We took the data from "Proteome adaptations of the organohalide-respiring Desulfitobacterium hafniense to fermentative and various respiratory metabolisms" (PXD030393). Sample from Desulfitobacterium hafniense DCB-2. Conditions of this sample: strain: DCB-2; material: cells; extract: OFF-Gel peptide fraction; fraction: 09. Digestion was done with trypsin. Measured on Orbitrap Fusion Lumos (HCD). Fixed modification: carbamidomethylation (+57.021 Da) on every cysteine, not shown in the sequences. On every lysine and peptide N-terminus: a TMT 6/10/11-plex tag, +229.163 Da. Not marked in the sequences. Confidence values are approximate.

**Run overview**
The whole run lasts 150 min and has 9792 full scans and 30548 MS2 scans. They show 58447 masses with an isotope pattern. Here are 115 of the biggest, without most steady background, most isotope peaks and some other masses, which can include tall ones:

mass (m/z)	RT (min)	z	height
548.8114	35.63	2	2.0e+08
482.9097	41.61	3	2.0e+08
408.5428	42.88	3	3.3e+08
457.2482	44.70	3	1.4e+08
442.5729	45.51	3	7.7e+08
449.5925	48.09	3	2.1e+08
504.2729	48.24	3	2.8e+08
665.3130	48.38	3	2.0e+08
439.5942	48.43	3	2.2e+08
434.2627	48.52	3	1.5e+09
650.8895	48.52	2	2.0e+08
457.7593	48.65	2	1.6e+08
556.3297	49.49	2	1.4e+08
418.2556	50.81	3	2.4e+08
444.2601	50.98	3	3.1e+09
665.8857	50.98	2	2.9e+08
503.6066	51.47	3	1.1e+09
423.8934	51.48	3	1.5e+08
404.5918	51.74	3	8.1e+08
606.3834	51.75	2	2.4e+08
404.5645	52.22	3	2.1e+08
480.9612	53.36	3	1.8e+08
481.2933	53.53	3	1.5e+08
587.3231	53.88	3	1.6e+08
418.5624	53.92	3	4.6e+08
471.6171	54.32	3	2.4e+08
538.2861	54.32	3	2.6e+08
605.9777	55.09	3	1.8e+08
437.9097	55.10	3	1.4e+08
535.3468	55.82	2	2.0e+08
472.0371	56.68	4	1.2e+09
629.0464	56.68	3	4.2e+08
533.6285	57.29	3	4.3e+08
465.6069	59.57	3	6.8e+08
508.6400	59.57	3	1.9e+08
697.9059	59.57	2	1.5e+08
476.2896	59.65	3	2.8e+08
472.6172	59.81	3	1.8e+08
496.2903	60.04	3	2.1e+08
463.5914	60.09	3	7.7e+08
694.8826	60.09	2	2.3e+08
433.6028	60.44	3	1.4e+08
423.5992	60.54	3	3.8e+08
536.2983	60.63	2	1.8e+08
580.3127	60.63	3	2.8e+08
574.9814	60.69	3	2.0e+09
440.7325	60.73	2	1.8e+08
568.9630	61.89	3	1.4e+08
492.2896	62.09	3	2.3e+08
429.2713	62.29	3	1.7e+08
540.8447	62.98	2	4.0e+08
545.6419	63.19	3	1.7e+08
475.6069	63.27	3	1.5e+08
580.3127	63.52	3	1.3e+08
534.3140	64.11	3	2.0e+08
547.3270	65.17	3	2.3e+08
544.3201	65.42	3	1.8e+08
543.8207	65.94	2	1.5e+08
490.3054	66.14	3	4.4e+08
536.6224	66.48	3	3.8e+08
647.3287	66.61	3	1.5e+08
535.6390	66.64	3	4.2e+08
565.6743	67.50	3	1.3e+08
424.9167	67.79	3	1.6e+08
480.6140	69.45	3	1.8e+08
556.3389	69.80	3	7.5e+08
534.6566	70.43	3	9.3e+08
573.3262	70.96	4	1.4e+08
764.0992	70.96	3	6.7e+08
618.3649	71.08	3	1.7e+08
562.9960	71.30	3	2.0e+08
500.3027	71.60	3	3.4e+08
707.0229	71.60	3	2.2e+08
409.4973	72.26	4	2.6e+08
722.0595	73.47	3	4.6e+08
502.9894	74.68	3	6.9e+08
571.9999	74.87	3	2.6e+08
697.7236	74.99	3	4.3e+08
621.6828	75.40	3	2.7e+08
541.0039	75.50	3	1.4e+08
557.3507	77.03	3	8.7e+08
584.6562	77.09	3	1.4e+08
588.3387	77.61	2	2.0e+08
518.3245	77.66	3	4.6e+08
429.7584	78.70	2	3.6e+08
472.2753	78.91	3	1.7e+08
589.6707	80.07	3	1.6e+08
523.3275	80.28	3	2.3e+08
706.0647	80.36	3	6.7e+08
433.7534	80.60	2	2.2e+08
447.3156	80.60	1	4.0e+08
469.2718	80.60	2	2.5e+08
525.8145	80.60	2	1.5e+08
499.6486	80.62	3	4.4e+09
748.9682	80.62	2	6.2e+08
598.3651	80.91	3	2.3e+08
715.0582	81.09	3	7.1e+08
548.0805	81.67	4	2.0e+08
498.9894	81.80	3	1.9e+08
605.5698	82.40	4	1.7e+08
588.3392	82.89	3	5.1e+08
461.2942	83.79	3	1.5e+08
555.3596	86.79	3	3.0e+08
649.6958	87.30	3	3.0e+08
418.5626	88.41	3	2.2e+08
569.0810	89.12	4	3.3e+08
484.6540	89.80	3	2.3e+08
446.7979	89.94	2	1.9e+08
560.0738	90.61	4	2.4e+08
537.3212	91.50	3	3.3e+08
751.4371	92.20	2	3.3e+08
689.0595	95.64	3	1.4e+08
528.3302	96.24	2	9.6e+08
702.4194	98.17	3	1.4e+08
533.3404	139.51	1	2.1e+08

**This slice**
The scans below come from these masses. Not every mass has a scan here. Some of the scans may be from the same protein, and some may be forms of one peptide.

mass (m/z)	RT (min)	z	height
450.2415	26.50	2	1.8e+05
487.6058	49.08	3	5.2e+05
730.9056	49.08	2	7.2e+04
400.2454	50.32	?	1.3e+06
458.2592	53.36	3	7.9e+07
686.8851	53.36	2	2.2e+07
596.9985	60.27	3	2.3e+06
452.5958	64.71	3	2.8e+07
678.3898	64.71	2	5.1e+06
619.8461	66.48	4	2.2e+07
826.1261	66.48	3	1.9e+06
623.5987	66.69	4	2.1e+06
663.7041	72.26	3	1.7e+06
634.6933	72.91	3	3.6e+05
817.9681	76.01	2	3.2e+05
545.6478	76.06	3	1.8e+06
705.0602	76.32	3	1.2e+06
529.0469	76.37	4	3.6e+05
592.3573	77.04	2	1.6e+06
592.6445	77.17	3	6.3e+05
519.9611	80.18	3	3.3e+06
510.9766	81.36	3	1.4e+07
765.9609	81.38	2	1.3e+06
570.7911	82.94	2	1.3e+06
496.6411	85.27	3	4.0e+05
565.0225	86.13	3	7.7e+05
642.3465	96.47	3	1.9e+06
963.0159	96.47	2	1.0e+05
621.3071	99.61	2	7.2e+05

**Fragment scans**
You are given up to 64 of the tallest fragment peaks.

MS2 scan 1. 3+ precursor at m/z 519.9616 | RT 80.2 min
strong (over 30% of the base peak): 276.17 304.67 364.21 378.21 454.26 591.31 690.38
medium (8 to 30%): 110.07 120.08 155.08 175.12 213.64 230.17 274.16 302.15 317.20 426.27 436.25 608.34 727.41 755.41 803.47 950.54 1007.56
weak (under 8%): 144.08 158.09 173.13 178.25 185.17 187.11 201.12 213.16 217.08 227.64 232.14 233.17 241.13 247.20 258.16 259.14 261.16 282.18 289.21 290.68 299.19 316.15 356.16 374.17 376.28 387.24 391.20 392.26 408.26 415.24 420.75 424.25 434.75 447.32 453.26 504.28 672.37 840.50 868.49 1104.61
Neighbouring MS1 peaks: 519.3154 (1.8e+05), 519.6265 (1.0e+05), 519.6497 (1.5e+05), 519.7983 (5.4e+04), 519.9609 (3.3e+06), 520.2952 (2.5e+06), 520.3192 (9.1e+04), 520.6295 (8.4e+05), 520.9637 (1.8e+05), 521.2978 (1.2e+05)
Fragment ions:
ion	m/z
y1	175.12
y2	276.17
y3	391.20
y4	504.28
y5	591.31
y6	690.38
y7	803.47
y8	950.54
y9	1007.56
y10	1104.61
b1	317.20
b2	454.26
b2++	227.64
b4	608.34
b4++	304.67
b5	755.41
b5++	378.21
b6	868.49
b6++	434.75
y1-NH3	158.09
y2-H2O	258.16
y2-NH3	259.14
y3-NH3	374.17
y6-H2O	672.37
b2-H2O	436.25
a1	289.21
a2	426.27
a5	727.41
a6	840.50
int. PG	155.08
int. SI-CO	173.13
int. LV-CO	185.17
int. VS	187.11
int. SI	201.12
int. LV	213.16
int. DT	217.08
int. FL-CO	233.17
int. FL	261.16
int. PGF	302.15
int. SID	316.15
int. PGFL	415.24
imm(H)	110.07
imm(F)	120.08
cleaved tag	230.17
Shortlist:
#1 SHPGFLVSIDTR, probability 0.99
Source protein: 2-alkenal reductase (Dhaf_4915, B8G0H3)

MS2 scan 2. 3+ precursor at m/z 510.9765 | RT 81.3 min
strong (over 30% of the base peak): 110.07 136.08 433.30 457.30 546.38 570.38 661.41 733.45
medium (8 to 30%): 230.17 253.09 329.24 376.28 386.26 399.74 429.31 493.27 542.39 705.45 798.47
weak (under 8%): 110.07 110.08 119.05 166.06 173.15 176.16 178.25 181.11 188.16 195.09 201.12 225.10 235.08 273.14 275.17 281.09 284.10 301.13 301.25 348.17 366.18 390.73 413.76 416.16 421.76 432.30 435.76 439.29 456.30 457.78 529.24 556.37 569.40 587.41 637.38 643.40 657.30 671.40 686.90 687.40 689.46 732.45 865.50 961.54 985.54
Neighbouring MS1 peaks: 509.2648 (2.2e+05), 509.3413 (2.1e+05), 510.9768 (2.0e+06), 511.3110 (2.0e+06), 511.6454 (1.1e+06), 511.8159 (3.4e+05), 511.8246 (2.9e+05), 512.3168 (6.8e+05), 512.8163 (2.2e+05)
Fragment ions:
ion	m/z
y1	376.28
y2	433.30
y3	546.38
y4	661.41
y5	798.47
y5++	399.74
y6	961.54
b1	329.24
b2	386.26
b3	457.30
b4	570.38
b5	733.45
b6++	435.76
b7	985.54
b7++	493.27
y4-H2O	643.40
y5-H2O++	390.73
b3-H2O	439.29
a1	301.25
a3	429.31
a4	542.39
a5	705.45
int. HD-CO	225.10
int. HD	253.09
int. YH-CO	273.14
int. YH	301.13
int. HDI	366.18
int. YHD	416.16
int. LYHD	529.24
imm(H)	110.07
imm(Y)	136.08
cleaved tag	230.17
Shortlist:
#1 VGALYHDIGK, probability 0.99
Source protein: Metal dependent phosphohydrolase (Dhaf_4279, B8FUL4)

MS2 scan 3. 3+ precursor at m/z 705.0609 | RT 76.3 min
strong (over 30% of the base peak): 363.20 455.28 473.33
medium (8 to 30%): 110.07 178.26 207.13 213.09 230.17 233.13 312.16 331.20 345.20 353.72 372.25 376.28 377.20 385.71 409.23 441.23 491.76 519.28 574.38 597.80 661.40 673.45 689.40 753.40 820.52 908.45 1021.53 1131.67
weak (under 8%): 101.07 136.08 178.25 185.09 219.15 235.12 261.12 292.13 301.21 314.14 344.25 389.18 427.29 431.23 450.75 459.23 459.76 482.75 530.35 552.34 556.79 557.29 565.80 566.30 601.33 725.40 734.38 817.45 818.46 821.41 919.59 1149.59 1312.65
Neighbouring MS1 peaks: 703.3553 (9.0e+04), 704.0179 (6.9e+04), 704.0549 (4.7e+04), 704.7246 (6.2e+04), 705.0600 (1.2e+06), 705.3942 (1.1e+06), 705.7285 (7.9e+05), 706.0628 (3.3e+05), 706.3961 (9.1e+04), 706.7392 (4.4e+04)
Fragment ions:
ion	m/z
y1	376.28
y2	473.33
y3	574.38
y4	673.45
y5	820.52
y6	919.59
y8	1131.67
b1	301.21
b2	372.25
b3	519.28
b5	753.40
b5++	377.20
b6++	441.23
b7++	491.76
b9++	597.80
b3-CH4SO	455.28
b4-CH4SO	552.34
b5-CH4SO	689.40
b6-CH4SO	817.45
b7-H2O++	482.75
a2	344.25
a5	725.40
int. PD-CO	185.09
int. PH-CO	207.13
int. PD	213.09
int. PH	235.12
int. PDV	312.16
int. TPD	314.14
int. PDVF	459.23
imm(Q)	101.07
imm(H)	110.07
cleaved tag	230.17
b6-CH4SO 13C	818.46
Shortlist:
#1 AAM[Oxidation]PHQTPDVFVTPK, probability 0.99
Source protein: FAD linked oxidase domain protein (Dhaf_4518, B8FWM1)

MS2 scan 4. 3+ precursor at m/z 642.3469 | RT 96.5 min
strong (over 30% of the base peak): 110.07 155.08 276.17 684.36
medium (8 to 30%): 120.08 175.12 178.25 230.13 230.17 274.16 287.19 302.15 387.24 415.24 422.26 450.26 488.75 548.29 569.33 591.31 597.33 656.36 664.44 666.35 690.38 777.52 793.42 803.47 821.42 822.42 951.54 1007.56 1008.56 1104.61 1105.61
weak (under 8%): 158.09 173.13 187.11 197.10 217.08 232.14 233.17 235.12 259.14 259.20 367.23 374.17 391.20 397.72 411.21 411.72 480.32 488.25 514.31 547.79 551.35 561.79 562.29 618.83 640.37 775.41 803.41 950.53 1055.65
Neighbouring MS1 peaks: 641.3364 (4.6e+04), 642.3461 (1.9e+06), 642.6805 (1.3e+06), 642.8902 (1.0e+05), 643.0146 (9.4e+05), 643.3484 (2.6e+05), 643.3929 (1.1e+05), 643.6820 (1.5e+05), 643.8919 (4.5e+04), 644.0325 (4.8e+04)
Compared with scan 1, the neutral mass is about 367.16 Da heavier. Recurring here: scan 1's y2, y3, y5, y6, y7, y8, y9 and y10. Moved by the same mass, divided by the ion's charge: scan 1's b1 to 684.36 (b4 here), b2 to 821.42 (b5 here), b2++ to 411.21 (b5++ here), b4++ to 488.25 (b7++ here), b5++ to 561.79 (b8++ here).
Fragment ions:
ion	m/z
y1	175.12
y2	276.17
y3	391.20
y5	591.31
y6	690.38
y7	803.47
y8	950.53
y9	1007.56
y10	1104.61
b1	287.19
b2	450.26
b3	597.33
b4	684.36
b5	821.42
b5++	411.21
b7++	488.25
b8++	561.79
y1-NH3	158.09
y2-NH3	259.14
y3-NH3	374.17
b4-H2O	666.35
b5-H2O	803.41
a1	259.20
a2	422.26
a3	569.33
a4	656.36
a5	793.42
int. PG	155.08
int. VS	187.11
int. DT	217.08
int. HP	235.12
int. PGF	302.15
int. PGFL	415.24
int. PGFLV	514.31
imm(H)	110.07
imm(F)	120.08
cleaved tag	230.17
Shortlist:
#1 GYFSHPGFLVSIDTR, probability 0.99
Source protein: 2-alkenal reductase (Dhaf_4915, B8G0H3)

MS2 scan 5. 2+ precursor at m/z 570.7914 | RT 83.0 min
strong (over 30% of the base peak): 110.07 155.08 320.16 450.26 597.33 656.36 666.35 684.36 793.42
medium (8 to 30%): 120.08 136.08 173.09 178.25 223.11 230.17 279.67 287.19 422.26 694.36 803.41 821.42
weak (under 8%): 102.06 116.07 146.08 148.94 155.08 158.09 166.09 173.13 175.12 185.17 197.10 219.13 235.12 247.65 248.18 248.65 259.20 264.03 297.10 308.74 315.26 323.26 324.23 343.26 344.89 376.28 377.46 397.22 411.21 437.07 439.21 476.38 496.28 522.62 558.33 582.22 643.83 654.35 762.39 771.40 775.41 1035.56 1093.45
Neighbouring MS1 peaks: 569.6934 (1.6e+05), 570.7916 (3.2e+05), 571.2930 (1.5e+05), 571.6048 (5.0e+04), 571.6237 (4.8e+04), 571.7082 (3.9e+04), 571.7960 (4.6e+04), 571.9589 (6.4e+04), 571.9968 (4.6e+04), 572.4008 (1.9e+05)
Relative to scan 4, the neutral mass is about 784.45 Da lighter. The peaks in common include scan 4's b1, b2, b3, b4, b5 and b5++. Moved by the same mass: that scan's y8 to 166.09 (y1 here), y9 to 223.11 (y2 here), y10 to 320.16 (y3 here).
Fragment ions:
ion	m/z
y1	166.09
y2	223.11
y3	320.16
b1	287.19
b2	450.26
b3	597.33
b4	684.36
b5	821.42
b5++	411.21
y4-H2O	439.21
b4-H2O	666.35
b5-H2O	803.41
a1	259.20
a2	422.26
a4	656.36
a5	793.42
int. PG	155.08
int. HP	235.12
imm(H)	110.07
imm(F)	120.08
imm(Y)	136.08
cleaved tag	230.17
Shortlist:
#1 GYFSHPGF, probability 0.99
Source protein: 2-alkenal reductase (Dhaf_4915, B8G0H3)

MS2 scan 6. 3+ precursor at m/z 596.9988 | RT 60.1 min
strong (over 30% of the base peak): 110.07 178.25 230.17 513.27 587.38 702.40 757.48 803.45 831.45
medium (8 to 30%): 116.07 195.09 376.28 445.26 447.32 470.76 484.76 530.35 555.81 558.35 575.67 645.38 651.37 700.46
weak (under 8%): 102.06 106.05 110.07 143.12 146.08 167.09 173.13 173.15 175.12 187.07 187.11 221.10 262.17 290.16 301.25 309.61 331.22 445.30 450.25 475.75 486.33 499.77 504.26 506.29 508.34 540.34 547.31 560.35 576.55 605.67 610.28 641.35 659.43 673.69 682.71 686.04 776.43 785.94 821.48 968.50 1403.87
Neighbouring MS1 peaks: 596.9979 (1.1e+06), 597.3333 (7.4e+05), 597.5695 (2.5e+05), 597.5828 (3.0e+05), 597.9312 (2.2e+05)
Fragment ions:
ion	m/z
y1	376.28
y2	447.32
y4	651.37
y6	821.48
b3	445.26
b4	558.35
b5	645.38
b6	702.40
b7	831.45
b8	968.50
b8++	484.76
b9++	513.27
y4-CH4SO	587.38
y5-CH4SO	700.46
y6-CH4SO	757.48
b4-H2O	540.34
b8-H2O++	475.75
b9-H2O++	504.26
a4	530.35
a7	803.45
precursor-CH4SO+++	575.67
int. HG-CO	167.09
int. GE	187.07
int. HG	195.09
imm(E)	102.06
imm(H)	110.07
cleaved tag	230.17
Shortlist:
#1 GGTLSGEHGIGM[Oxidation]AK, probability 0.99
Source protein: FAD linked oxidase domain protein (Dhaf_4518, B8FWM1)

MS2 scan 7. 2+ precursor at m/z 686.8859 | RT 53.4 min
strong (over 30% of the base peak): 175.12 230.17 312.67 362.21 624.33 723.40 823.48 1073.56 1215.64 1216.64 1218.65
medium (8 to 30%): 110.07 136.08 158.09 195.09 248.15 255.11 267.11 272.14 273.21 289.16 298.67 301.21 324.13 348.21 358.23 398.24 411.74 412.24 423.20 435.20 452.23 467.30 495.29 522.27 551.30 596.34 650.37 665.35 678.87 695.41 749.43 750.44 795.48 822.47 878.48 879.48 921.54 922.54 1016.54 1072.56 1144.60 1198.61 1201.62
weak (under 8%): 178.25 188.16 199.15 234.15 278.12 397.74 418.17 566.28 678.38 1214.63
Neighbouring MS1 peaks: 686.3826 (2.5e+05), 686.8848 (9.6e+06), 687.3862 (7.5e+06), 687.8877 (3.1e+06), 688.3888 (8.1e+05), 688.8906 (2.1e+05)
Fragment ions:
ion	m/z
y1	175.12
y2	289.16
y3	452.23
y4	551.30
y5	650.37
y6	749.43
y7	878.48
y9	1072.56
b1	301.21
b2	358.23
b3	495.29
b4	624.33
b5	723.40
b5++	362.21
b6	822.47
b6++	411.74
b7	921.54
y1-NH3	158.09
y2-NH3	272.14
y3-NH3	435.20
a1	273.21
a3	467.30
a4	596.34
a5	695.41
int. GHE	324.13
int. GHEV	423.20
imm(H)	110.07
imm(Y)	136.08
cleaved tag	230.17
Shortlist:
#1 AGHEVVVYNR, probability 0.99
Source protein: 2-hydroxy-3-oxopropionate reductase (Dhaf_1173, B8G116)

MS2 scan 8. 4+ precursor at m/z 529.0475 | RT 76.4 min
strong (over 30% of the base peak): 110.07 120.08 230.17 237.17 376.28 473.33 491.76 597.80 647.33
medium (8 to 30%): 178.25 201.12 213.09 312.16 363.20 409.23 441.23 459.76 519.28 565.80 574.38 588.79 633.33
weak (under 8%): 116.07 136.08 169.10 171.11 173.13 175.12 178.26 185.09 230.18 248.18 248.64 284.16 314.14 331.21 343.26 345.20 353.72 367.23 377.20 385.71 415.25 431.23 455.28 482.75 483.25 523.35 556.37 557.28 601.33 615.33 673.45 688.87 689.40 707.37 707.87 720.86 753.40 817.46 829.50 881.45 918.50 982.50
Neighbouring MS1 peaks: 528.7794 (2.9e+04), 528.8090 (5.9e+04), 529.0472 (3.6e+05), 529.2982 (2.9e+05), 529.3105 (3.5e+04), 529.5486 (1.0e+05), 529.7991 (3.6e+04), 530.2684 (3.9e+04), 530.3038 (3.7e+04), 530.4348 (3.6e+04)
The same neutral mass as scan 3, in a different charge state and at about the same time. The peaks in common include scan 3's b5++, b6++, b7++, b9++, y1, y2, y3 and y4.
Fragment ions:
ion	m/z
y1	376.28
y2	473.33
y2++	237.17
y3	574.38
y4	673.45
b3	519.28
b5	753.40
b5++	377.20
b6	881.45
b6++	441.23
b7	982.50
b7++	491.76
b9++	597.80
b10++	647.33
b11++	720.86
y3-H2O	556.37
b3-CH4SO	455.28
b5-CH4SO	689.40
b6-CH4SO	817.46
b7-CH4SO	918.50
b7-H2O++	482.75
b9-H2O++	588.79
int. VT-CO	173.13
int. PD-CO	185.09
int. VT	201.12
int. PD	213.09
int. PDV	312.16
int. TPD	314.14
imm(H)	110.07
imm(F)	120.08
cleaved tag	230.17
Shortlist:
#1 AAM[Oxidation]PHQTPDVFVTPK, probability 0.99
Source protein: FAD linked oxidase domain protein (Dhaf_4518, B8FWM1)

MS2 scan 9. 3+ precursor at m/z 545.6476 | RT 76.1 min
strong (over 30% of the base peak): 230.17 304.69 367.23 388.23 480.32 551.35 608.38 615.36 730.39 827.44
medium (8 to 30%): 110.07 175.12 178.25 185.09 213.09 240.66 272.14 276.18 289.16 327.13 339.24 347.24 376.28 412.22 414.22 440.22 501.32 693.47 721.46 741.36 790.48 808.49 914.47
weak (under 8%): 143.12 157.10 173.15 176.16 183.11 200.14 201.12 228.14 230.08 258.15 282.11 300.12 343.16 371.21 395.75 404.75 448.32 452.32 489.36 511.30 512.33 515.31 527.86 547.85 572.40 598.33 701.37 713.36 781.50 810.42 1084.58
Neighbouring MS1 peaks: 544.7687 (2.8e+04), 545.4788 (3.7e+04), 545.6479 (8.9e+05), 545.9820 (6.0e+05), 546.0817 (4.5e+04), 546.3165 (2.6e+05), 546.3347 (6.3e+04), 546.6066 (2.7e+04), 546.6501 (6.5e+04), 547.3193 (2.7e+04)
Fragment ions:
ion	m/z
y1	175.12
y2	289.16
y3	388.23
y4	501.32
y5	615.36
y6	730.39
y7	827.44
y7++	414.22
y8	914.47
y10	1084.58
b1	367.23
b2	480.32
b2++	240.66
b3	551.35
b3++	276.18
b4	608.38
b4++	304.69
b5	721.46
b6	808.49
b6++	404.75
y2-NH3	272.14
y3-NH3	371.21
y5-NH3	598.33
y6-NH3	713.36
y7-NH3	810.42
b6-H2O	790.48
b6-H2O++	395.75
a1	339.24
a2	452.32
a5	693.47
int. SP-CO	157.10
int. LS-H2O	183.11
int. SP	185.09
int. NI-CO	200.14
int. LS	201.12
int. PD	213.09
int. NI	228.14
int. DN	230.08
int. GLS	258.15
int. SPD-H2O	282.11
int. SPD	300.12
int. PDN	327.13
int. DNI	343.16
int. PDNI	440.22
imm(H)	110.07
cleaved tag	230.17
Shortlist:
#1 HLAGLSPDNIVNR, probability 0.99
Source protein: Phage-related replication protein (Dhaf_0939, B8FYB5)

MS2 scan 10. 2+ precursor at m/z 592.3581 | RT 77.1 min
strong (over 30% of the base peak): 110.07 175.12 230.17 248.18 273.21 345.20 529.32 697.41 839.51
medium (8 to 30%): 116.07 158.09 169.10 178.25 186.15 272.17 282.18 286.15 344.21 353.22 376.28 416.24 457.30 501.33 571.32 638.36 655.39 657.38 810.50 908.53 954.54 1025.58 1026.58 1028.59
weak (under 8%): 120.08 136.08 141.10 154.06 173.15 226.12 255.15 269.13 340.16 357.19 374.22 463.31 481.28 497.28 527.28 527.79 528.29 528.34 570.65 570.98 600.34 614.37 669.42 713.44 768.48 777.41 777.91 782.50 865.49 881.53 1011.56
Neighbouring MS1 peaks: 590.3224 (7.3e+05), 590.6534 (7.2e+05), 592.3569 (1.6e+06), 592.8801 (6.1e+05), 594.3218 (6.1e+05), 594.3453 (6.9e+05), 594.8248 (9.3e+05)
Fragment ions:
ion	m/z
y1	175.12
y3	374.22
y6	655.39
y7	768.48
y8	839.51
b1	345.20
b2	416.24
b3	529.32
b5	697.41
b6	810.50
b7	881.53
y1-NH3	158.09
y2-NH3	286.15
y3-NH3	357.19
y6-NH3	638.36
a3	501.33
a5	669.42
a6	782.50
int. PA-CO	141.10
int. PA	169.10
int. ALP	282.18
int. ALPA	353.22
int. PALAQ	481.28
cleaved tag	230.17
Shortlist:
#1 N[Deamidated]ALPALAQR, probability 0.99
Source protein: FAD linked oxidase domain protein (Dhaf_4518, B8FWM1)

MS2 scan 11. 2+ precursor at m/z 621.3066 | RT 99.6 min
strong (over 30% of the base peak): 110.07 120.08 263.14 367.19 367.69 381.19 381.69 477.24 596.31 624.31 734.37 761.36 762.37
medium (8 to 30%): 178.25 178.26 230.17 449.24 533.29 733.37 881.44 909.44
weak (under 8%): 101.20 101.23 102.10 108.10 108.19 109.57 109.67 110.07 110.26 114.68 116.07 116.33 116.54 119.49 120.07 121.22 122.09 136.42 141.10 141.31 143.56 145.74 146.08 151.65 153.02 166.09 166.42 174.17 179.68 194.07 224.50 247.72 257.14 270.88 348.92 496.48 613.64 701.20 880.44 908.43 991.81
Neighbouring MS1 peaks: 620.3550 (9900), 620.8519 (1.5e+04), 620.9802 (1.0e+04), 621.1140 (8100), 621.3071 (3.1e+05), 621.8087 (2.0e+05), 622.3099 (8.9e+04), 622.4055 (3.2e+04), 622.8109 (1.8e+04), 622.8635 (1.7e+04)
Fragment ions:
ion	m/z
y1	166.09
y2	263.14
b2	477.24
b3	624.31
b4	761.36
b4++	381.19
b5	908.43
a2	449.24
a3	596.31
a4	733.37
a5	880.44
imm(H)	110.07
imm(F)	120.08
cleaved tag	230.17
Shortlist:
#1 SCFHFAPF, probability 0.98
Source protein: ABC transporter related (Dhaf_4465, B8FVR6)

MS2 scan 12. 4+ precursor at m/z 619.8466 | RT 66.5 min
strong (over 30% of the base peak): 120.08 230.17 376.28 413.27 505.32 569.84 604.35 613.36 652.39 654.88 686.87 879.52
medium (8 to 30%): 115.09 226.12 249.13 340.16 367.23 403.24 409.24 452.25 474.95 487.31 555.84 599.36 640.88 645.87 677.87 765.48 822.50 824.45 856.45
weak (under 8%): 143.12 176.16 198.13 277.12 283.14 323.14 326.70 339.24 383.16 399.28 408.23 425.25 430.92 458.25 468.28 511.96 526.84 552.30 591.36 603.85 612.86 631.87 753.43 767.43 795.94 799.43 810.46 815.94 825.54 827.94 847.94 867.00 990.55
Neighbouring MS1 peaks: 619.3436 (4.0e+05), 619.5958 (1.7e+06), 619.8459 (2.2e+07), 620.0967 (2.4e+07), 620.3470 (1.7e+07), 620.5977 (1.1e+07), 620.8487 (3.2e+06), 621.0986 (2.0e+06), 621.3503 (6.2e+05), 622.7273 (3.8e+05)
Fragment ions:
ion	m/z
y1	376.28
y2	505.32
y3	652.39
y3++	326.70
y4	765.48
y5	822.50
y6	879.52
b1	367.23
b2	468.28
b3	825.54
b3++	413.27
b6++	569.84
b7++	613.36
b7+++	409.24
b8++	686.87
b8+++	458.25
b10++	799.43
b11++	827.94
b11+++	552.30
b12++	856.45
y2-H2O	487.31
y5-NH3++	403.24
y7-NH3	990.55
b7-H2O++	604.35
b8-H2O++	677.87
b12-NH3++	847.94
a1	339.24
precursor-CH4SO++++	603.85
int. PQ-CO	198.13
int. PQ	226.12
int. FE-CO	249.13
int. FE	277.12
int. PQG	283.14
int. PQGG	340.16
imm(F)	120.08
cleaved tag	230.17
Shortlist:
#1 HTKPSQ[Deamidated]SM[Oxidation]PQGGIFEK, probability 0.95
Source protein: Large ribosomal subunit protein uL24 (rplX, Q250M1)

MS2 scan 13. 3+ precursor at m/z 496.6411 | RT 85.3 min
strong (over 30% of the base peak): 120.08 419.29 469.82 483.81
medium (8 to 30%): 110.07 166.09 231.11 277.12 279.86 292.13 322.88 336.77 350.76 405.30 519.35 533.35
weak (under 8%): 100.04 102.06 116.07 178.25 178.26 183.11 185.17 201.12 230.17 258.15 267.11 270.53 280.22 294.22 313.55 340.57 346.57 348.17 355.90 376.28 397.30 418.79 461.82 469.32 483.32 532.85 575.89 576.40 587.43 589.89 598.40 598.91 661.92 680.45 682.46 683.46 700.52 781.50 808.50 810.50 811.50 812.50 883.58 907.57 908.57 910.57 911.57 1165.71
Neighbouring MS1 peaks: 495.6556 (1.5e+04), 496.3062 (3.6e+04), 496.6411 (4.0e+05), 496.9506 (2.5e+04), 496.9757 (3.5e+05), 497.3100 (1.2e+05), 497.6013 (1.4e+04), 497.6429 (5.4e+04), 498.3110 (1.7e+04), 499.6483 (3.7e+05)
Fragment ions:
ion	m/z
b1	587.43
b1++	294.22
b2	700.52
b2++	350.76
b3++	419.29
imm(H)	110.07
cleaved tag	230.17
Shortlist:
#1 KIHQYSPR picked at isotope +1, probability 0.55
#2 something unlisted, probability 0.45
Source protein: HTH-type transcriptional regulatory protein TyrR (Dhaf_0365, B8G1Q9), if the peptide is right

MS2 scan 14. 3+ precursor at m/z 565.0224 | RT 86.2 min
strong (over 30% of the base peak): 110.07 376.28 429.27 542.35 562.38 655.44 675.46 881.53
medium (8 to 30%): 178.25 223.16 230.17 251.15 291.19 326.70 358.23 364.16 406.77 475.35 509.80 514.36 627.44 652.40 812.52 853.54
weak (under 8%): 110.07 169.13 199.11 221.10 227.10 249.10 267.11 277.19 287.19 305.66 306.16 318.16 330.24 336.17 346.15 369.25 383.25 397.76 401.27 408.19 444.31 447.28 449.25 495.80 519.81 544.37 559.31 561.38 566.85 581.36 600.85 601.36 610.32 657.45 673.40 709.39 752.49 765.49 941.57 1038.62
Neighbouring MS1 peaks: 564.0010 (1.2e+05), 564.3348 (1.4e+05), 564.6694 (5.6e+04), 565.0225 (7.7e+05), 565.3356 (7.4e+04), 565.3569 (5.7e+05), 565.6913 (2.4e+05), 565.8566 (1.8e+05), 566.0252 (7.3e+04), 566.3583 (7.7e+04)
Fragment ions:
ion	m/z
y1	376.28
y2	475.35
y3	562.38
y4	675.46
y5	812.52
y5++	406.77
y6	941.57
y7	1038.62
y7++	519.81
b1	287.19
b2	358.23
b3	429.27
b4	542.35
b5	655.44
b6	752.49
b7	881.53
b8++	509.80
y3-H2O	544.37
y4-H2O	657.45
y5-H2O++	397.76
b10-H2O++	600.85
a2	330.24
a3	401.27
a4	514.36
a5	627.44
a7	853.54
int. PE-CO	199.11
int. HL-CO	223.16
int. PE	227.10
int. EH-H2O	249.10
int. HL	251.15
int. EH	267.11
int. PEH-H2O	346.15
int. PEH	364.16
int. AALL	369.25
imm(H)	110.07
cleaved tag	230.17
b10-H2O++ 13C	601.36
Shortlist:
#1 GAALLPEHLSVK, probability 0.99
Source protein: Sigma54 specific transcriptional regulator, Fis family (Dhaf_2983, B8FYT3)

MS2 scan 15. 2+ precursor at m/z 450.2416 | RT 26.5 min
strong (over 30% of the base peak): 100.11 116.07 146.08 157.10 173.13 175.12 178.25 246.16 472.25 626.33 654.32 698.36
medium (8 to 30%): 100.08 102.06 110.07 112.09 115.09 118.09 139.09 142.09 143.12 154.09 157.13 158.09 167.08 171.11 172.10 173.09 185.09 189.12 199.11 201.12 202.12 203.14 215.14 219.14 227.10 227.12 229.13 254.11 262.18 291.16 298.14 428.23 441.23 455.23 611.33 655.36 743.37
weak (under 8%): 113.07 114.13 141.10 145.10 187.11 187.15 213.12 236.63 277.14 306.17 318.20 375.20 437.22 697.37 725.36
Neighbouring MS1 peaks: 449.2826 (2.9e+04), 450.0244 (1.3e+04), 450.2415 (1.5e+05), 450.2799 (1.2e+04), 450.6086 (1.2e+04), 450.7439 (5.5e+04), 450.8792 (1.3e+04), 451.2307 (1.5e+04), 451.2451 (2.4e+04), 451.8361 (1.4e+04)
Fragment ions: no assignments
Shortlist: unassigned

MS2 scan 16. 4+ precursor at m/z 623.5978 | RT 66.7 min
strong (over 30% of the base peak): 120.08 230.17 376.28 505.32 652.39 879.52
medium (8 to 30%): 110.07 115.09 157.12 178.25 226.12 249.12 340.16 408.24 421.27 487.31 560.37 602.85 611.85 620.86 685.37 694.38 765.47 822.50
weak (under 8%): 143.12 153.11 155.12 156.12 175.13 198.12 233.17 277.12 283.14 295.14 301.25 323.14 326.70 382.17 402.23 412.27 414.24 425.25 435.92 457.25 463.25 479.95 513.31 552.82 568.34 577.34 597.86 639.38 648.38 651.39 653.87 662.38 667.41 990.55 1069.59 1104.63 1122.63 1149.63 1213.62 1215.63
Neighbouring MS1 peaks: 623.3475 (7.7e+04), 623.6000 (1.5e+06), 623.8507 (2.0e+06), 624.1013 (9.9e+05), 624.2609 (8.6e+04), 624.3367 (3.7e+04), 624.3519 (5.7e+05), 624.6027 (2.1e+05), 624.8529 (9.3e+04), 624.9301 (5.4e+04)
Against scan 12, the neutral mass is about 15.00 Da heavier. Recurring here: that scan's y1, y2, y3, y3++, y4, y5 and y6. Moved by the same mass, divided by the ion's charge: that scan's b6++ to 577.34, b7++ to 620.86, b7+++ to 414.24, b8++ to 694.38, b8+++ to 463.25.
Fragment ions:
ion	m/z
y1	376.28
y2	505.32
y3	652.39
y3++	326.70
y4	765.47
y5	822.50
y6	879.52
y8	1104.63
y8++	552.82
b3++	421.27
b5++	513.31
b6++	577.34
b7++	620.86
b7+++	414.24
b8++	694.38
b8+++	463.25
y2-H2O	487.31
y7-NH3	990.55
b3-H2O++	412.27
b6-H2O++	568.34
b7-H2O++	611.85
b8-H2O++	685.37
int. PQ-CO	198.12
int. PQ	226.12
int. FE-CO	249.12
int. FE	277.12
int. PQG	283.14
int. PQGG	340.16
imm(H)	110.07
imm(F)	120.08
cleaved tag	230.17
Shortlist:
#1 H[Oxidation]TKPSQSM[Oxidation]PQGGIFEK, probability 0.70
#2 something unlisted, probability 0.30
Source protein: Large ribosomal subunit protein uL24 (rplX, Q250M1), if the peptide is right

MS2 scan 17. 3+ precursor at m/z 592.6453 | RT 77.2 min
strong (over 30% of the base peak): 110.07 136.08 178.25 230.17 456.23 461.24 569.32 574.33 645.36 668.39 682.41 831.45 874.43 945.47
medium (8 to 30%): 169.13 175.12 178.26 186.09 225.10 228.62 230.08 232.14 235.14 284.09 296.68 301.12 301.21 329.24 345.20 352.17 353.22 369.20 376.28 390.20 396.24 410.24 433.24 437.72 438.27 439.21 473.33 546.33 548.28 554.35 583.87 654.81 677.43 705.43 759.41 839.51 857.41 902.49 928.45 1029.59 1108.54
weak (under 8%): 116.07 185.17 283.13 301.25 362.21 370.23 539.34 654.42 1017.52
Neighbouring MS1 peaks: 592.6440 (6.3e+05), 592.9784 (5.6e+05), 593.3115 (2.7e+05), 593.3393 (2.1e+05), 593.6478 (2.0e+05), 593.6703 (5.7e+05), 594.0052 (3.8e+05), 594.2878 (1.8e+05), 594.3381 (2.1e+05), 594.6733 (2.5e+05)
Fragment ions:
ion	m/z
y1	175.12
y2	232.14
y3	369.20
y4	456.23
y4++	228.62
y5	569.32
y6	668.39
y7	831.45
y8	902.49
y9	1017.52
b1	390.20
b2	461.24
b3	574.33
b4	645.36
b5	759.41
b6	874.43
b7	945.47
b8	1108.54
y3-NH3	352.17
y4-NH3	439.21
b6-NH3	857.41
b7-NH3	928.45
a1	362.21
a2	433.24
a3	546.33
int. AN	186.09
int. SH	225.10
int. ND	230.08
int. AND	301.12
imm(H)	110.07
imm(Y)	136.08
cleaved tag	230.17
Shortlist:
#1 CALANDAYVLSHGR, probability 0.99
Source protein: ABC transporter related (Dhaf_4465, B8FVR6)

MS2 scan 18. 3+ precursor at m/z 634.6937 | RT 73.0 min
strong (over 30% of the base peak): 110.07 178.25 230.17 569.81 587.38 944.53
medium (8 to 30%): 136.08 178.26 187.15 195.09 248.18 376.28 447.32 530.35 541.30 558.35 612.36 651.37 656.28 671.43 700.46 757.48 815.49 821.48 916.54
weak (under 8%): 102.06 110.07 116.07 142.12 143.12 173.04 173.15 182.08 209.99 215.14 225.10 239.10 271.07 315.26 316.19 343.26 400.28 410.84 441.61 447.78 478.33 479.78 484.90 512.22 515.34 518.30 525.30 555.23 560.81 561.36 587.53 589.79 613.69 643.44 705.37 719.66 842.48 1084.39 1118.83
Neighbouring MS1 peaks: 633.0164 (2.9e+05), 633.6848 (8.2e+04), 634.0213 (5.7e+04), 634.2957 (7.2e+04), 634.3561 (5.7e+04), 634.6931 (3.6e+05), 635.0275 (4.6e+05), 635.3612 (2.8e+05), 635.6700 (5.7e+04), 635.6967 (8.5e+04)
Relative to scan 6, this peptide measures about 113.08 Da heavier. Shared peaks include scan 6's y1, y2, y4 and y6. Shifted by that mass, divided by the ion's charge: that scan's b3 to 558.35 (b4 here), b4 to 671.43 (b5 here), b6 to 815.49 (b7 here), b7 to 944.53 (b8 here), b8++ to 541.30 (b9++ here).
Fragment ions:
ion	m/z
y1	376.28
y2	447.32
y4	651.37
y6	821.48
y7++	479.78
b1	343.26
b2	400.28
b4	558.35
b5	671.43
b7	815.49
b8	944.53
b9++	541.30
b10++	569.81
y4-CH4SO	587.38
y5-CH4SO	700.46
y6-CH4SO	757.48
y7-CH4SO++	447.78
b10-H2O++	560.81
a1	315.26
a4	530.35
a5	643.44
a8	916.54
int. TL-CO	187.15
int. HG	195.09
int. TL	215.14
imm(E)	102.06
imm(H)	110.07
cleaved tag	230.17
Shortlist:
#1 LGGTLSGEHGIGM[Oxidation]AK, probability 0.99
Source protein: FAD linked oxidase domain protein (Dhaf_4518, B8FWM1)

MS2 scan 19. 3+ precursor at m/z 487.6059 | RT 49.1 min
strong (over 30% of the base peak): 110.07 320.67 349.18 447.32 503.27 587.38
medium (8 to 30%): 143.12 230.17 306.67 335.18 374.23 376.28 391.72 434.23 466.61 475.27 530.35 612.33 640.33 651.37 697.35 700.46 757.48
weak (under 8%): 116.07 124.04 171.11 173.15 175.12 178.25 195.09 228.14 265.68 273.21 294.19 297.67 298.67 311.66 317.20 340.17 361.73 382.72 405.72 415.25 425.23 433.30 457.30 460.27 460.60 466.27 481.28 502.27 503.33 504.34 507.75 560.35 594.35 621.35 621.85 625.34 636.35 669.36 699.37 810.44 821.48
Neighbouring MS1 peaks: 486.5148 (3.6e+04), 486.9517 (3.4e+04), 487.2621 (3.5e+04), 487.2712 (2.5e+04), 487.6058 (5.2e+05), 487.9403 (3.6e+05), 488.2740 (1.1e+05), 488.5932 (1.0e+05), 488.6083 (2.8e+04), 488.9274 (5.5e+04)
Against scan 6, this peptide measures about 328.18 Da lighter. The peaks in common include scan 6's y1, y2, y4 and y6. Shifted by that mass, divided by the ion's charge: scan 6's b5 to 317.20 (b1 here), b6 to 374.23 (b2 here), b7 to 503.27 (b3 here), b8 to 640.33 (b4 here), b8++ to 320.67 (b4++ here).
Fragment ions:
ion	m/z
y1	376.28
y2	447.32
y3	594.35
y4	651.37
y6	821.48
b1	317.20
b2	374.23
b3	503.27
b4	640.33
b4++	320.67
b5	697.35
b5++	349.18
b6	810.44
b6++	405.72
b7++	434.23
b8++	507.75
y3-CH4SO	530.35
y4-CH4SO	587.38
y5-CH4SO	700.46
y6-CH4SO	757.48
b4-H2O++	311.66
b5-H2O++	340.17
b7-H2O++	425.23
a3	475.27
a4	612.33
a5	669.36
precursor-CH4SO+++	466.27
int. GI-CO	143.12
int. GI	171.11
int. HG	195.09
int. GIG	228.14
imm(H)	110.07
cleaved tag	230.17
precursor-CH4SO+++ 13C	466.61
Shortlist:
#1 SGEHGIGM[Oxidation]AK, probability 0.99
Source protein: FAD linked oxidase domain protein (Dhaf_4518, B8FWM1)

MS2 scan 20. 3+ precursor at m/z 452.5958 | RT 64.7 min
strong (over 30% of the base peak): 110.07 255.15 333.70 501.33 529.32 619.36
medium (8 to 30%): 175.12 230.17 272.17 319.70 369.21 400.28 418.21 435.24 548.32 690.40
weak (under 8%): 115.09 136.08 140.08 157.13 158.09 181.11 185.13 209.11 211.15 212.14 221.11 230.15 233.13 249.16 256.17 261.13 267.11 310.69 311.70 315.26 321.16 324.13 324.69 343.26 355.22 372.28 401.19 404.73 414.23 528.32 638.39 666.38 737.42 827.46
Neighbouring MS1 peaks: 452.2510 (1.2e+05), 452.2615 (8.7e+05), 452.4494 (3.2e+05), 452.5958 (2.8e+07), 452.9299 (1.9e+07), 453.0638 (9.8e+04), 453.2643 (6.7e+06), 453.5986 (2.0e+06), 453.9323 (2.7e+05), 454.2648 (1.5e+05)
Fragment ions:
ion	m/z
y1	175.12
y2	272.17
y3	435.24
y4	548.32
y5	619.36
y6	690.40
y7	827.46
y7++	414.23
b1	343.26
b2	400.28
b3	529.32
b4	666.38
b4++	333.70
b5	737.42
b5++	369.21
b6++	404.73
y1-NH3	158.09
y2-NH3	255.15
y3-NH3	418.21
b4-H2O++	324.69
a1	315.26
a2	372.28
a3	501.33
a4	638.39
int. AI-CO	157.13
int. HA-CO	181.11
int. AI	185.13
int. HA	209.11
int. YP-CO	233.13
int. AAI	256.17
int. YP	261.13
int. EH	267.11
int. GEH	324.13
imm(H)	110.07
imm(Y)	136.08
cleaved tag	230.17
Shortlist:
#1 IGEHAAIYPR, probability 0.99
Source protein: UDP-3-O-(3-hydroxymyristoyl)-like protein (Dhaf_4502, B8FWK5)

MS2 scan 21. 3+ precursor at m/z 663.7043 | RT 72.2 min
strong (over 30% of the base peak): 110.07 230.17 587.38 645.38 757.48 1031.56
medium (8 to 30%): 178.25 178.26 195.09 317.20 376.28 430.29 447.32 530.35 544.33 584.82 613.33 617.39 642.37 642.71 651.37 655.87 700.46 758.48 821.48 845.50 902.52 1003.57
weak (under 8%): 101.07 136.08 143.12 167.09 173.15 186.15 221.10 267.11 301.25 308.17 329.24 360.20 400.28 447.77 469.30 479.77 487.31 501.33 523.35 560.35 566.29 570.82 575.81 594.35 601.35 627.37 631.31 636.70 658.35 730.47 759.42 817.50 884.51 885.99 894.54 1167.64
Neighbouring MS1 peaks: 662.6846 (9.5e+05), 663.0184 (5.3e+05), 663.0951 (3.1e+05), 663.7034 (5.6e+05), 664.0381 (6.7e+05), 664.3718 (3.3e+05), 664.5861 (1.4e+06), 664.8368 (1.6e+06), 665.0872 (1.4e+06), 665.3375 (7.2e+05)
Compared with scan 18, this peptide measures about 87.03 Da heavier. Shared peaks include scan 18's y1, y2, y4, y6 and y7++. Moved by the same mass: scan 18's b1 to 430.29 (b2 here), b2 to 487.31 (b3 here), b4 to 645.38 (b5 here), b7 to 902.52 (b8 here), b8 to 1031.56 (b9 here).
Fragment ions:
ion	m/z
y1	376.28
y2	447.32
y3	594.35
y4	651.37
y6	821.48
y7++	479.77
b1	317.20
b2	430.29
b3	487.31
b4	544.33
b5	645.38
b7	845.50
b8	902.52
b9	1031.56
b10++	584.82
b11++	613.33
y3-CH4SO	530.35
y4-CH4SO	587.38
y5-CH4SO	700.46
y6-CH4SO	757.48
y7-CH4SO	894.54
y7-CH4SO++	447.77
y10-CH4SO	1167.64
b3-H2O	469.30
b5-H2O	627.37
b8-H2O	884.51
b10-H2O++	575.81
a5	617.39
a7	817.50
a9	1003.57
precursor-CH4SO+++	642.37
int. HG-CO	167.09
int. HG	195.09
int. EH	267.11
int. HGI	308.17
imm(H)	110.07
cleaved tag	230.17
Shortlist:
#1 SLGGTLSGEHGIGM[Oxidation]AK, probability 0.99
Source protein: FAD linked oxidase domain protein (Dhaf_4518, B8FWM1)

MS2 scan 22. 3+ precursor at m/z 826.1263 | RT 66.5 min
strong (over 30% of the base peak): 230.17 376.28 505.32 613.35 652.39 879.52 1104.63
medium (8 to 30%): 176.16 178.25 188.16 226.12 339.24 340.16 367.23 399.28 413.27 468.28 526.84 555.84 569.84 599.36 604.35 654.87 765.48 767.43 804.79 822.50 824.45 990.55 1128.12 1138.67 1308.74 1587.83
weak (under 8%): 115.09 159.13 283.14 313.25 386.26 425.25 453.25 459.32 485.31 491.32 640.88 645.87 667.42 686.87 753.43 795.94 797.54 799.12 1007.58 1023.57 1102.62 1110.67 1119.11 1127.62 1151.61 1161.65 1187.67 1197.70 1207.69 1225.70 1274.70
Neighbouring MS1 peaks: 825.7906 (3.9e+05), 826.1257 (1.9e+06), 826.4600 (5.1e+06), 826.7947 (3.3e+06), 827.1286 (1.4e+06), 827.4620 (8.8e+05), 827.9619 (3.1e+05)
The same neutral mass as scan 12, at another charge and at about the same time. Recurring here: scan 12's b7++, b8++, y1, y2, y3, y4, y5 and y6.
Fragment ions:
ion	m/z
y1	376.28
y2	505.32
y3	652.39
y4	765.48
y5	822.50
y6	879.52
y7	1007.58
y8	1104.63
b1	367.23
b2	468.28
b3++	413.27
b6	1138.67
b6++	569.84
b7	1225.70
b7++	613.35
b8++	686.87
y7-NH3	990.55
y9-CH4SO	1187.67
y10-CH4SO	1274.70
y13-CH4SO	1587.83
b7-H2O	1207.69
b7-H2O++	604.35
b8-CH4SO	1308.74
a1	339.24
a3	797.54
a6	1110.67
a7	1197.70
precursor-CH4SO+++	804.79
int. PQ	226.12
int. PQG	283.14
int. PQGG	340.16
int. PQGGI	453.25
int. TK	459.32
cleaved tag	230.17
Shortlist:
#1 HTKPSQ[Deamidated]SM[Oxidation]PQGGIFEK, probability 0.95
Source protein: Large ribosomal subunit protein uL24 (rplX, Q250M1)

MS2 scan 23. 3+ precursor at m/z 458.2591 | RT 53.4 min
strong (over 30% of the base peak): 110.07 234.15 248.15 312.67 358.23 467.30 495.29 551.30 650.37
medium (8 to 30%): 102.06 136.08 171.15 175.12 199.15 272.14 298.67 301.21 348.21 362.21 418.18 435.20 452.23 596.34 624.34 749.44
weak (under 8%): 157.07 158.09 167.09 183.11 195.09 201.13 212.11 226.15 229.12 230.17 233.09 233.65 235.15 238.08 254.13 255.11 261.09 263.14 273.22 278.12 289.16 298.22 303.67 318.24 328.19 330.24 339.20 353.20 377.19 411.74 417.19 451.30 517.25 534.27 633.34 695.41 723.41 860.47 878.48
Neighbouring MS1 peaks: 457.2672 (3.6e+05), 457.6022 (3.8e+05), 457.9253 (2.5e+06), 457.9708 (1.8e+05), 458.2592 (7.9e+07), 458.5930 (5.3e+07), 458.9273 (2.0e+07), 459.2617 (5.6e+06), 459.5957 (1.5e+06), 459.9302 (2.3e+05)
The same neutral mass as scan 7, in a different charge state and at about the same time. Shared peaks include scan 7's b6++, y1, y2, y3, y4, y5, y6 and y7.
Fragment ions:
ion	m/z
y1	175.12
y2	289.16
y3	452.23
y4	551.30
y5	650.37
y6	749.44
y7	878.48
b1	301.21
b2	358.23
b3	495.29
b3++	248.15
b4	624.34
b4++	312.67
b5	723.41
b5++	362.21
b6++	411.74
y1-NH3	158.09
y2-NH3	272.14
y3-NH3	435.20
y4-NH3	534.27
y5-NH3	633.34
y7-H2O	860.47
b4-H2O++	303.67
b5-H2O++	353.20
a1	273.22
a2	330.24
a3	467.30
a4	596.34
a5	695.41
int. GH-CO	167.09
int. VV-CO	171.15
int. GH	195.09
int. VV	199.15
int. EV-CO	201.13
int. EV	229.12
int. VY-CO	235.15
int. VY	263.14
int. YN	278.12
int. VVV	298.22
int. EVV	328.19
int. VYN	377.19
imm(E)	102.06
imm(H)	110.07
imm(Y)	136.08
cleaved tag	230.17
Shortlist:
#1 AGHEVVVYNR, probability 0.99
Source protein: 2-hydroxy-3-oxopropionate reductase (Dhaf_1173, B8G116)

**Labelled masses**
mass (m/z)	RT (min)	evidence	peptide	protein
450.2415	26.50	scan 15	unassigned	-
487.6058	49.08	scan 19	SGEHGIGM[Oxidation]AK	FAD linked oxidase domain protein (B8FWM1)
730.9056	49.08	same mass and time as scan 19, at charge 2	SGEHGIGM[Oxidation]AK	FAD linked oxidase domain protein (B8FWM1)
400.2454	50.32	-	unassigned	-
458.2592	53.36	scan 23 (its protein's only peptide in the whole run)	AGHEVVVYNR	2-hydroxy-3-oxopropionate reductase (B8G116) (rests on one peptide)
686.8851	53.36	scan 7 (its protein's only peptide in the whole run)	AGHEVVVYNR	2-hydroxy-3-oxopropionate reductase (B8G116) (rests on one peptide)
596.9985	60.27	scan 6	GGTLSGEHGIGM[Oxidation]AK	FAD linked oxidase domain protein (B8FWM1)
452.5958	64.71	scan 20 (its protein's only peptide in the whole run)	IGEHAAIYPR	UDP-3-O-(3-hydroxymyristoyl)-like protein (B8FWK5) (rests on one peptide)
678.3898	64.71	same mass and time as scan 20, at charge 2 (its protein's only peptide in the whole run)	IGEHAAIYPR	UDP-3-O-(3-hydroxymyristoyl)-like protein (B8FWK5) (rests on one peptide)
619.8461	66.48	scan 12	HTKPSQ[Deamidated]SM[Oxidation]PQGGIFEK	rplX
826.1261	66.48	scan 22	HTKPSQ[Deamidated]SM[Oxidation]PQGGIFEK	rplX
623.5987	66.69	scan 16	H[Oxidation]TKPSQSM[Oxidation]PQGGIFEK (uncertain)	rplX, if the peptide is right
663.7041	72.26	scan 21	SLGGTLSGEHGIGM[Oxidation]AK	FAD linked oxidase domain protein (B8FWM1)
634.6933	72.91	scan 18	LGGTLSGEHGIGM[Oxidation]AK	FAD linked oxidase domain protein (B8FWM1)
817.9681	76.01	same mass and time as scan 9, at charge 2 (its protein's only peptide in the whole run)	HLAGLSPDNIVNR	Phage-related replication protein (B8FYB5) (rests on one peptide)
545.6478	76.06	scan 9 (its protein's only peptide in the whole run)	HLAGLSPDNIVNR	Phage-related replication protein (B8FYB5) (rests on one peptide)
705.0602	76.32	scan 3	AAM[Oxidation]PHQTPDVFVTPK	FAD linked oxidase domain protein (B8FWM1)
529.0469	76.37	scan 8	AAM[Oxidation]PHQTPDVFVTPK	FAD linked oxidase domain protein (B8FWM1)
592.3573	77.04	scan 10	N[Deamidated]ALPALAQR	FAD linked oxidase domain protein (B8FWM1)
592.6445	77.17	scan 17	CALANDAYVLSHGR	ABC transporter related (B8FVR6)
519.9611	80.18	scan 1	SHPGFLVSIDTR	2-alkenal reductase (B8G0H3)
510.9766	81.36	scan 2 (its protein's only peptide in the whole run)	VGALYHDIGK	Metal dependent phosphohydrolase (B8FUL4) (rests on one peptide)
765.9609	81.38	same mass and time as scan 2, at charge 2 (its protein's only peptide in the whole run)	VGALYHDIGK	Metal dependent phosphohydrolase (B8FUL4) (rests on one peptide)
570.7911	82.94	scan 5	GYFSHPGF	2-alkenal reductase (B8G0H3)
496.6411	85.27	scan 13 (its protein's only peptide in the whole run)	KIHQYSPR picked at isotope +1 (uncertain)	HTH-type transcriptional regulatory protein TyrR (B8G1Q9), if the peptide is right (rests on one peptide)
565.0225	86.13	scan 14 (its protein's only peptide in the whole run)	GAALLPEHLSVK	Sigma54 specific transcriptional regulator, Fis family (B8FYT3) (rests on one peptide)
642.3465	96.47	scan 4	GYFSHPGFLVSIDTR	2-alkenal reductase (B8G0H3)
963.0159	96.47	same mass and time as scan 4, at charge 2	GYFSHPGFLVSIDTR	2-alkenal reductase (B8G0H3)
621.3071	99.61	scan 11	SCFHFAPF	ABC transporter related (B8FVR6)

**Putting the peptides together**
- Scans 1, 4 and 5: 3 peptides of 2-alkenal reductase (Dhaf_4915, B8G0H3). These scans cover residues 284-298 of its 385 residues.
- Scans 3, 6, 8, 10, 18, 19 and 21: 6 peptides of FAD linked oxidase domain protein (Dhaf_4518, B8FWM1). These scans cover residues 35-49, 326-334 and 409-424 of its 462 residues.
- Scans 11 and 17: 2 peptides of ABC transporter related (Dhaf_4465, B8FVR6). These scans cover residues 399-406 and 549-562 of its 649 residues.